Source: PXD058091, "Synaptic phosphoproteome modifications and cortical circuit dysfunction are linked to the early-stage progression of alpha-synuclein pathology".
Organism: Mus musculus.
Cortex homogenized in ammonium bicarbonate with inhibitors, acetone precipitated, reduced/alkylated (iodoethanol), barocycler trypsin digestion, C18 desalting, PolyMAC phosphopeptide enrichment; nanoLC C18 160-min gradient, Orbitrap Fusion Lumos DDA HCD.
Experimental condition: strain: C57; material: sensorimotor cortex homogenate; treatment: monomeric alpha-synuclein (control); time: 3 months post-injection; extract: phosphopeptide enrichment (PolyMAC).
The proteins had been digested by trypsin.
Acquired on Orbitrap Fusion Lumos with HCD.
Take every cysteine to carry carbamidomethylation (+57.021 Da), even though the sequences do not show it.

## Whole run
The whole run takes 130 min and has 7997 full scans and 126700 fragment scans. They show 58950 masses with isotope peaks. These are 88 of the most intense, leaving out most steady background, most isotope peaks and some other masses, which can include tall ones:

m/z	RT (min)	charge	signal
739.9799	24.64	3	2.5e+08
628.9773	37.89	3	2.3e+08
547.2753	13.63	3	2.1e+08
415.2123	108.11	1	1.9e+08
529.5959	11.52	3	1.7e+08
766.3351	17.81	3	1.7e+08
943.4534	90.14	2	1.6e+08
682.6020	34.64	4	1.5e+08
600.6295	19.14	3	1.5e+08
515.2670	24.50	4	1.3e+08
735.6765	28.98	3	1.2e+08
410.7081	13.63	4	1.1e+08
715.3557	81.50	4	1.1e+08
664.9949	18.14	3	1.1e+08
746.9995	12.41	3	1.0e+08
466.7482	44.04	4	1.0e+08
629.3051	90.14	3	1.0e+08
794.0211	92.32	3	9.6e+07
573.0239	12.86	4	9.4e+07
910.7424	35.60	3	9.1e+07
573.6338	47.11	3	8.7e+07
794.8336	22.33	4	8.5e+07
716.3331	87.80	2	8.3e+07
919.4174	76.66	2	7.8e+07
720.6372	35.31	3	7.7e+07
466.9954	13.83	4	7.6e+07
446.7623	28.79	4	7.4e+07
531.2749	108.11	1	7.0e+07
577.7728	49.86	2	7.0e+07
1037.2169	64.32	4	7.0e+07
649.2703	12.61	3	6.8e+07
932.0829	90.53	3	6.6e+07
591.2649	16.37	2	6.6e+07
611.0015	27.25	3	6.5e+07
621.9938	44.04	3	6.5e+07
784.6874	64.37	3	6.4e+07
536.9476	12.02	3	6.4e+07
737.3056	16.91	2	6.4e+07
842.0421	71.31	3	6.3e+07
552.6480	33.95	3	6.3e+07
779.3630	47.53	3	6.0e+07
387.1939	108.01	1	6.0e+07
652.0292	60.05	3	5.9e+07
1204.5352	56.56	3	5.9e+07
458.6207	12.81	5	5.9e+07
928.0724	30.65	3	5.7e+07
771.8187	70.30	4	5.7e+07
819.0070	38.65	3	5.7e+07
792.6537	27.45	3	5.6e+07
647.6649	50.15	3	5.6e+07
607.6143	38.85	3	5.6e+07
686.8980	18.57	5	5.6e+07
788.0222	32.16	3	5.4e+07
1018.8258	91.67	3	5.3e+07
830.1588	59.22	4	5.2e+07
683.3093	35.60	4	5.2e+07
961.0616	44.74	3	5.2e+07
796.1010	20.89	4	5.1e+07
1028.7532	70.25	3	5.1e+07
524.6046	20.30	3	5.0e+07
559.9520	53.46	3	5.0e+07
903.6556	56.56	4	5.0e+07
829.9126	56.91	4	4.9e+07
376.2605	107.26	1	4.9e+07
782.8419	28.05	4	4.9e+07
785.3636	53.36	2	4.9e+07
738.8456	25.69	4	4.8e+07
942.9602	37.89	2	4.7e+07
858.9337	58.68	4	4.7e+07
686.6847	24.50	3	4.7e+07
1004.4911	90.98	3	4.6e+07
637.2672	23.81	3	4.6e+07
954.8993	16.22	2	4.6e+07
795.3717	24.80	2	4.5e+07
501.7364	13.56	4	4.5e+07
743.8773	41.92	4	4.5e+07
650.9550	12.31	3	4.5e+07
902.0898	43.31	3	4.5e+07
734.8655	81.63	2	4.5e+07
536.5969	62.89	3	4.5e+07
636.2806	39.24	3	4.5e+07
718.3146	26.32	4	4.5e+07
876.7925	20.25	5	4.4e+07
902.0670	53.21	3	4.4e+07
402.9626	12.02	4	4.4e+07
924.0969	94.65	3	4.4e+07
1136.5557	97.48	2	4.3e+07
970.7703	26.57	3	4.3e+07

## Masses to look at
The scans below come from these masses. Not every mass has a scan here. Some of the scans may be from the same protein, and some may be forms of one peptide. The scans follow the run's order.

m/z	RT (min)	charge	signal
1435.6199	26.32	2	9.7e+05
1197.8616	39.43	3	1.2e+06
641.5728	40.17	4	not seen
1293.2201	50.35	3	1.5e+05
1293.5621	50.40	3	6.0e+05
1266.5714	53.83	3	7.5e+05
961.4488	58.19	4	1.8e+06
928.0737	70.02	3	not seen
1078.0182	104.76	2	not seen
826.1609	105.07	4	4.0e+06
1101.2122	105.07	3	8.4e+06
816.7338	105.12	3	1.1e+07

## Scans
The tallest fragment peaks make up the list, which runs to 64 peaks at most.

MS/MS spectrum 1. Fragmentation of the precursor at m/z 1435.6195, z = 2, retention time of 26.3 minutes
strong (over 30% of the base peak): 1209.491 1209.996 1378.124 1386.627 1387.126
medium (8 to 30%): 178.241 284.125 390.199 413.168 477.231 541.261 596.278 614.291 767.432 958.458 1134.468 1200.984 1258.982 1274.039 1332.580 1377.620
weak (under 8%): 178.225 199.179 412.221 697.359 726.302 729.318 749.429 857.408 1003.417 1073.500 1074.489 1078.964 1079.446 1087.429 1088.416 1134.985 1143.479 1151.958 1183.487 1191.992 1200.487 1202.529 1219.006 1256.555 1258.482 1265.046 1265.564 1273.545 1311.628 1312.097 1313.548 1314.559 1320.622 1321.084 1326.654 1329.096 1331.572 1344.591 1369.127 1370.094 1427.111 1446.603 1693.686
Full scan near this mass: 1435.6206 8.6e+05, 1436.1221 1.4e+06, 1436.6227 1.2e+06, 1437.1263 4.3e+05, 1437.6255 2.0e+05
Best candidate: LLKPGEEPS[+79.9663]EYTDEEDTKDHSKQD
Match probability: 70%
Other contenders: LLKPGEEPSEYT[+79.9663]DEEDTKDHSKQD 25%
These differ only in where the modification sits.
Fragment ions under the best match:
390.199	y3
477.231	y4
614.291	y5
729.318	y6
857.408	y7
958.458	y8
1202.529	y10
1331.572	y11
1446.603	y12
1258.482	y21^2+
767.432	b7
596.278	y5-H2O
1314.559	y11-NH3
1693.686	y14-NH3
1003.417	y17-H3PO4^2+
1209.491	y21-H3PO4^2+
1273.545	y22-H3PO4^2+
1326.654	b12-H3PO4
199.179	a2
1386.627	p-H3PO4^2+
1427.111	p-NH3^2+
284.125	internal PGE
412.221	internal KPGE
413.168	internal PGEE
1209.996	y21-H3PO4^2+ iso1
1258.982	y21^2+ iso1
1274.039	y22-H3PO4^2+ iso1
1332.580	y11 iso1
1387.126	p-H3PO4^2+ iso1

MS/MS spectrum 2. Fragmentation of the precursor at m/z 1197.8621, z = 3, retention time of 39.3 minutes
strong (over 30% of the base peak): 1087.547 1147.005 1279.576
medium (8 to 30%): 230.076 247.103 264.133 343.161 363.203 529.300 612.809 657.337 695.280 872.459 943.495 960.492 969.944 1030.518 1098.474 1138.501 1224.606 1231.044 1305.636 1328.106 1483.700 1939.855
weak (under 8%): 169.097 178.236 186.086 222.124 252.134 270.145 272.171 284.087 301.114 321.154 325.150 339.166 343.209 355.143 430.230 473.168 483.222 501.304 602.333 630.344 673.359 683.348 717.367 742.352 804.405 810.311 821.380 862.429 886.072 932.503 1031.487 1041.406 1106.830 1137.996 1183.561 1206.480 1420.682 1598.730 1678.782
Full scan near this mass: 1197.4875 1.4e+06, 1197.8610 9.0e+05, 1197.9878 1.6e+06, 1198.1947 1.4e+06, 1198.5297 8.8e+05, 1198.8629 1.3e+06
Best candidate: GTPSGTPATS[+79.9663]PPPAPPCPQDDCVHGSAAQASATAPR
Match probability: 50%
Other contenders: GTPSGT[+79.9663]PATSPPPAPPCPQDDCVHGSAAQASATAPR 30%; GTPSGTPAT[+79.9663]SPPPAPPCPQDDCVHGSAAQASATAPR 5%; GT[+79.9663]PSGTPATSPPPAPPCPQDDCVHGSAAQASATAPR 5%
These differ only in where the modification sits.
Fragment ions under the best match:
272.171	y2
343.209	y3
602.333	y6
673.359	y7
872.459	y9
943.495	y10
1030.518	y11
1087.547	y12
1224.606	y13
612.809	y13^2+
1483.700	y15
742.352	y15^2+
1598.730	y16
969.944	y19^2+
1098.474	y21^2+
1147.005	y22^2+
1231.044	y24^2+
1279.576	y25^2+
1328.106	y26^2+
343.161	b4
1137.996	y22-H2O^2+
1138.501	y22-NH3^2+
325.150	b4-H2O
483.222	b6-H2O
169.097	internal PA
252.134	internal TPA-H2O
270.145	internal TPA
355.143	internal PPC
363.203	internal PPPA
695.280	internal PPCPQD

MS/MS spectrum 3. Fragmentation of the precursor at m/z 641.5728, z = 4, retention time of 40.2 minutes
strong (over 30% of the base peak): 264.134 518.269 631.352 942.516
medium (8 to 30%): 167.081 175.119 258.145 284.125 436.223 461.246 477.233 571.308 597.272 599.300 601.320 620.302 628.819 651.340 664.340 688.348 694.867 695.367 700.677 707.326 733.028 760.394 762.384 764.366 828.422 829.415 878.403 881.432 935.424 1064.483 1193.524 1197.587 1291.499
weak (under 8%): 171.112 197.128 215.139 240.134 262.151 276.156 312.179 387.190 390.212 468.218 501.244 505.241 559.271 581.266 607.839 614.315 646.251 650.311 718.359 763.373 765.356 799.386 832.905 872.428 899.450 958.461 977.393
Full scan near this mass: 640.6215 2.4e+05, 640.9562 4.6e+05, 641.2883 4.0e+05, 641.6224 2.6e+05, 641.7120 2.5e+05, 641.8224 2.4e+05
Best candidate: EKETATLNCQSSGSKPAAQLTWR
Match probability: 90%
Fragment ions:
175.119	y1
942.516	y8
607.839	y11^2+
694.867	y13^2+
258.145	b2
387.190	b3
559.271	b5
240.134	b2-H2O
695.367	y13^2+ iso1

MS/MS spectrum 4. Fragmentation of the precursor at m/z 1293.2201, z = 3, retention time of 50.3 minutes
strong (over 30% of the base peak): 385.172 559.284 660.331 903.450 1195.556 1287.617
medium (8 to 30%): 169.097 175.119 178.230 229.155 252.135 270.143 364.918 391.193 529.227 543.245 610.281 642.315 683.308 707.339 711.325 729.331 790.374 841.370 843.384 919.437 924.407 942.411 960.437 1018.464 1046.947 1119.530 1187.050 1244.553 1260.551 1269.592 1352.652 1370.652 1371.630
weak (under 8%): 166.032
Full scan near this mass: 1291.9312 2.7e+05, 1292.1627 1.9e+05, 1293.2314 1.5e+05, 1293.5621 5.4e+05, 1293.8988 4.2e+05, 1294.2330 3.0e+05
Best candidate: SATPATDGSATPATDGSVT[+79.9663]PATDGSIT[+79.9663]PATDGSVTPATDR
Match probability: 20%
Other contenders: SAT[+79.9663]PATDGSATPATDGSVTPATDGSIT[+79.9663]PATDGSVTPATDR 15%; S[+79.9663]ATPATDGSATPATDGSVTPATDGSIT[+79.9663]PATDGSVTPATDR 10%; SATPATDGSATPATDGS[+79.9663]VTPATDGSIT[+79.9663]PATDGSVTPATDR 5%
These differ only in where the modification sits.
Fragment ions under the best match:
175.119	y1
391.193	y3
559.284	y5
660.331	y6
903.450	y9
1119.530	y11
1287.617	y13
960.437	b11
642.315	y6-H2O
1370.652	y14-H3PO4
1046.947	y21-NH3^2+
841.370	b10-H2O
942.411	b11-H2O
1260.551	p-H3PO4^3+
169.097	internal PA
252.135	internal ATP-H2O
270.143	internal ATP
385.172	internal PATD
529.227	internal PATDGS

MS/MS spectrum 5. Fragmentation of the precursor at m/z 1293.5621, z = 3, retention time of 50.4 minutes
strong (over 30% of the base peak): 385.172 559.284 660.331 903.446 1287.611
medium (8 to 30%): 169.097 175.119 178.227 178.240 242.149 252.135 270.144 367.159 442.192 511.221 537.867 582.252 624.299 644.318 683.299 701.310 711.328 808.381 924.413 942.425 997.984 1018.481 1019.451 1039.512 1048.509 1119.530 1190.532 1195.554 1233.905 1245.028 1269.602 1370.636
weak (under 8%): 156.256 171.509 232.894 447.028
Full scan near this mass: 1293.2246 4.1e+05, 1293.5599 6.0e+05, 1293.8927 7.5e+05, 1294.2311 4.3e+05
Best candidate: SATPATDGSAT[+79.9663]PATDGSVTPATDGSIT[+79.9663]PATDGSVTPATDR as its M+1 isotope
Match probability: 35%
Other contenders: SATPATDGSATPATDGSVT[+79.9663]PATDGSIT[+79.9663]PATDGSVTPATDR as its M+1 isotope 10%; SAT[+79.9663]PATDGSATPATDGSVTPATDGSIT[+79.9663]PATDGSVTPATDR as its M+1 isotope 10%; SATPATDGS[+79.9663]ATPATDGSVTPATDGSIT[+79.9663]PATDGSVTPATDR as its M+1 isotope 5%
These differ only in where the modification sits.
Fragment ions under the best match:
175.119	y1
559.284	y5
660.331	y6
903.446	y9
1018.481	y10
1119.530	y11
1287.611	y13
644.318	y13^2+
701.310	b8
1269.602	y13-H2O
1190.532	y24-NH3^2+
683.299	b8-H2O
942.425	b11-H3PO4
169.097	internal PA
252.135	internal ATP-H2O
270.144	internal ATP
385.172	internal PATD
442.192	internal PATDG

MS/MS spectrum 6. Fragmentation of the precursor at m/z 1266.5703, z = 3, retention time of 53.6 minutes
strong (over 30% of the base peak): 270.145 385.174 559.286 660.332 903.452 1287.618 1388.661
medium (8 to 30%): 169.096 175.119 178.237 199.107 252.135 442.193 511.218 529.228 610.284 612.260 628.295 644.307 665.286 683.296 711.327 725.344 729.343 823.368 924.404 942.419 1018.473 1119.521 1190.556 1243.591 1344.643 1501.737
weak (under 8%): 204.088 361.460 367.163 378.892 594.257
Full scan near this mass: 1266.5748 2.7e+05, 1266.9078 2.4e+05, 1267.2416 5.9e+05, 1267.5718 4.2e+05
Best candidate: SAT[+79.9663]PATDGSATPATDGSVTPATDGSITPATDGSVTPATDR
Match probability: 30%
Other contenders: S[+79.9663]ATPATDGSATPATDGSVTPATDGSITPATDGSVTPATDR 20%; SATPATDGSAT[+79.9663]PATDGSVTPATDGSITPATDGSVTPATDR 15%; SATPAT[+79.9663]DGSATPATDGSVTPATDGSITPATDGSVTPATDR 5%
These differ only in where the modification sits.
Fragment ions under the best match:
175.119	y1
559.286	y5
660.332	y6
903.452	y9
1018.473	y10
1119.521	y11
1190.556	y12
1287.618	y13
644.307	y13^2+
1388.661	y14
1501.737	y15
683.296	b8-H3PO4
942.419	b11-H3PO4
169.096	internal PA
199.107	internal TP
252.135	internal PAT-H2O
270.145	internal PAT
385.174	internal PATD
442.193	internal PATDG

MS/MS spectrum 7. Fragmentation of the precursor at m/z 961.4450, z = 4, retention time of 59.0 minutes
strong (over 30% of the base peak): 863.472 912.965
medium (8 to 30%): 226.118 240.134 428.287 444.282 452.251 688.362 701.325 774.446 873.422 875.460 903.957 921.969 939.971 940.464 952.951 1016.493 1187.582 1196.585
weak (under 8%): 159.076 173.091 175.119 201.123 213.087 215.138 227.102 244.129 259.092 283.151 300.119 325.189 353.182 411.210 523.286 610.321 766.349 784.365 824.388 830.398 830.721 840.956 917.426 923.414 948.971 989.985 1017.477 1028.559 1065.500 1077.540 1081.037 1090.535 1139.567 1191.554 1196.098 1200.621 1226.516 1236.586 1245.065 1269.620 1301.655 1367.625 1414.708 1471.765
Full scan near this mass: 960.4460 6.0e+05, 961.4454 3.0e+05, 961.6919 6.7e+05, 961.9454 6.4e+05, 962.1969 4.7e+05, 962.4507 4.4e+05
Best candidate: SASSYSDIEEIATPDSSAPSS[+79.9663]PKLQHGSTETASPSIK
Match probability: 50%
Fragment ions:
444.282	y4
1077.540	y11
840.956	y16^2+
1016.493	y19^2+
1245.065	y24^2+
830.398	y24^3+
159.076	b2
1196.585	y12-H2O
875.460	y17-H3PO4^2+
1196.098	y24-H3PO4^2+
1236.586	y24-NH3^2+

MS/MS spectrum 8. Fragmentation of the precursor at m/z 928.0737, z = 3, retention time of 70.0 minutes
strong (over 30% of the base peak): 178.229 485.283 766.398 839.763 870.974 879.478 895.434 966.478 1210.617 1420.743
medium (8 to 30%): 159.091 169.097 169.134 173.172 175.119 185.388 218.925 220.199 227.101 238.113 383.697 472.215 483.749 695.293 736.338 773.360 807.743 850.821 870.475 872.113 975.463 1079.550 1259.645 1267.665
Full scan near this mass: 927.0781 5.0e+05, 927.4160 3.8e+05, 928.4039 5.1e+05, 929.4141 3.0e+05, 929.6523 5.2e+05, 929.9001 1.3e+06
Best candidate: T[+79.9663]PSELHNDNFS[+79.9663]LSTIAEGSHPNVR
Match probability: 25%
Other contenders: T[+79.9663]PSELHNDNFSLS[+79.9663]TIAEGSHPNVR 20%; T[+79.9663]PS[+79.9663]ELHNDNFSLSTIAEGSHPNVR 20%; TPSELHNDNFS[+79.9663]LS[+79.9663]TIAEGSHPNVR 5%
These differ only in where the modification sits.
Fragment ions under the best match:
175.119	y1
485.283	y4
766.398	y7
383.697	y7^2+
895.434	y8
966.478	y9
483.749	y9^2+
1079.550	y10

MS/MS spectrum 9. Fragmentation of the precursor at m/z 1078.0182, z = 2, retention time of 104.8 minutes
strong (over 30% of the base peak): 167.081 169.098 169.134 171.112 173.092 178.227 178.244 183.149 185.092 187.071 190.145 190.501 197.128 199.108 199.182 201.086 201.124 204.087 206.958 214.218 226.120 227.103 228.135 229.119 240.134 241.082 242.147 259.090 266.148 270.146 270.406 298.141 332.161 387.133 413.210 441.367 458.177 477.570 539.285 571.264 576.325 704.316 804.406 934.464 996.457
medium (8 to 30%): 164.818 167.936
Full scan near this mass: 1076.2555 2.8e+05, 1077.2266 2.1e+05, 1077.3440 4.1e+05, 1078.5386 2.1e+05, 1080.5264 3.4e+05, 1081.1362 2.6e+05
Best candidate: not identified

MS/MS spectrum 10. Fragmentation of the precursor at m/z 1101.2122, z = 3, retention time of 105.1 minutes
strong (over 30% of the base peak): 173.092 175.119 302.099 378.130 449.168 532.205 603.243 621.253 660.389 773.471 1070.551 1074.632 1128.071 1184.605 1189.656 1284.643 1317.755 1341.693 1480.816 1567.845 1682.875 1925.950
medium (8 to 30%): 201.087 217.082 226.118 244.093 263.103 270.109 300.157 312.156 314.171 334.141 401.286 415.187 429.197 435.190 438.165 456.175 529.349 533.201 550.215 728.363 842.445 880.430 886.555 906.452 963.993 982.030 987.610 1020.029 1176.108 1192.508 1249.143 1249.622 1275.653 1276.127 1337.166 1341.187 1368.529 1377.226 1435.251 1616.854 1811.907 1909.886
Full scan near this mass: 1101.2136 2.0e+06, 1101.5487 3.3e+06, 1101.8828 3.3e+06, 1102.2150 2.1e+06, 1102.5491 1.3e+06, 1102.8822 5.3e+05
Best candidate: TAFDDAIAELDTLNEDSYKDSTLIMQLLR
Match probability: 99%
Fragment ions:
175.119	y1
401.286	y3
529.349	y4
660.389	y5
773.471	y6
886.555	y7
987.610	y8
1074.632	y9
1189.656	y10
1317.755	y11
1480.816	y12
1567.845	y13
1682.875	y14
1811.907	y15
906.452	y15^2+
1925.950	y16
1020.029	y17^2+
1070.551	y18^2+
1128.071	y19^2+
1184.605	y20^2+
1249.143	y21^2+
1284.643	y22^2+
1341.187	y23^2+
173.092	b2
435.190	b4
550.215	b5
621.253	b6
1176.108	y20-NH3^2+
1275.653	y22-H2O^2+
1276.127	y22-NH3^2+
532.205	b5-H2O
603.243	b6-H2O
201.087	internal AE
217.082	internal DT
244.093	internal NE
263.103	internal FD
300.157	internal DAI
302.099	internal DDA
314.171	internal IAE
334.141	internal AFD
378.130	internal FDD
429.197	internal AELD
449.168	internal AFDD
1341.693	y23^2+ iso1

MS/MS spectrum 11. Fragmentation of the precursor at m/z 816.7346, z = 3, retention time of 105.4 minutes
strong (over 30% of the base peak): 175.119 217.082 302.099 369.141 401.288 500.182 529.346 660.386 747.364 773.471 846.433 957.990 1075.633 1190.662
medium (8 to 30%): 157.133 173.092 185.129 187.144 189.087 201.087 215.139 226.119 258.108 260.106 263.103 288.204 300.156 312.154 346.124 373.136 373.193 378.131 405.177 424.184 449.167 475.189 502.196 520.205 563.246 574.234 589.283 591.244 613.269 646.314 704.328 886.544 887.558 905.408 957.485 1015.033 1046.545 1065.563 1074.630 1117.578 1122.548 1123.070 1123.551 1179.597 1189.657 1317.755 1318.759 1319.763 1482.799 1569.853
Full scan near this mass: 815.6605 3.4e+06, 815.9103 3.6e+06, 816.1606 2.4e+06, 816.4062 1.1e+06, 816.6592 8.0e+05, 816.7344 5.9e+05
Relative to scan 10, the neutral mass is about 853.43 Da lighter. Shared peaks include that scan's y3, y4, y5, y6, y7, y9, y10 and y11.
Best candidate: LDT[+79.9663]LNEDSYKDSTLIMQLLR
Match probability: 75%
Other contenders: LDTLNEDS[+79.9663]YKDSTLIMQLLR 20%
These differ only in where the modification sits.
Fragment ions under the best match:
175.119	y1
288.204	y2
401.288	y3
529.346	y4
660.386	y5
773.471	y6
886.544	y7
1074.630	y9
1189.657	y10
1317.755	y11
312.154	b3-H3PO4
373.193	internal IMQ

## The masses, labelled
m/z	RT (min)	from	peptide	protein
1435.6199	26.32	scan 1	LLKPGEEPS[+79.9663]EYTDEEDTKDHSKQD (site uncertain)	Pgrmc2
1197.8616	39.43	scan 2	GTPSGTPATS[+79.9663]PPPAPPCPQDDCVHGSAAQASATAPR (site uncertain)	Tsc1
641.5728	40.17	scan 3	EKETATLNCQSSGSKPAAQLTWR	Cadm3
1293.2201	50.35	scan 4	SATPATDGSATPATDGSVT[+79.9663]PATDGSIT[+79.9663]PATDGSVTPATDR (only a guess)	Camkv, if the peptide is right
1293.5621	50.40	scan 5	SATPATDGSAT[+79.9663]PATDGSVTPATDGSIT[+79.9663]PATDGSVTPATDR as its M+1 isotope (only a guess)	Camkv, if the peptide is right
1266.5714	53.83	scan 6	SAT[+79.9663]PATDGSATPATDGSVTPATDGSITPATDGSVTPATDR (only a guess)	Camkv, if the peptide is right
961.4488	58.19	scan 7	SASSYSDIEEIATPDSSAPSS[+79.9663]PKLQHGSTETASPSIK (uncertain)	Nav1, if the peptide is right
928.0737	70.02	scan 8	T[+79.9663]PSELHNDNFS[+79.9663]LSTIAEGSHPNVR (only a guess)	Cspg5, if the peptide is right
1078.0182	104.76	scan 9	unknown	-
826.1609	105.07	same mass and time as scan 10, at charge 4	TAFDDAIAELDTLNEDSYKDSTLIMQLLR	Ywhag
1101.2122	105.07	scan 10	TAFDDAIAELDTLNEDSYKDSTLIMQLLR	Ywhag
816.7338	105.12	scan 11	LDT[+79.9663]LNEDSYKDSTLIMQLLR (site uncertain)	Ywhag (or a close relative)

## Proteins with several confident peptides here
- Scans 10 and 11: 2 peptides of 14-3-3 protein gamma (Ywhag, P61982). These scans cover residues 199-227 of its 247 residues. 1 of the peptides could also come from a close relative.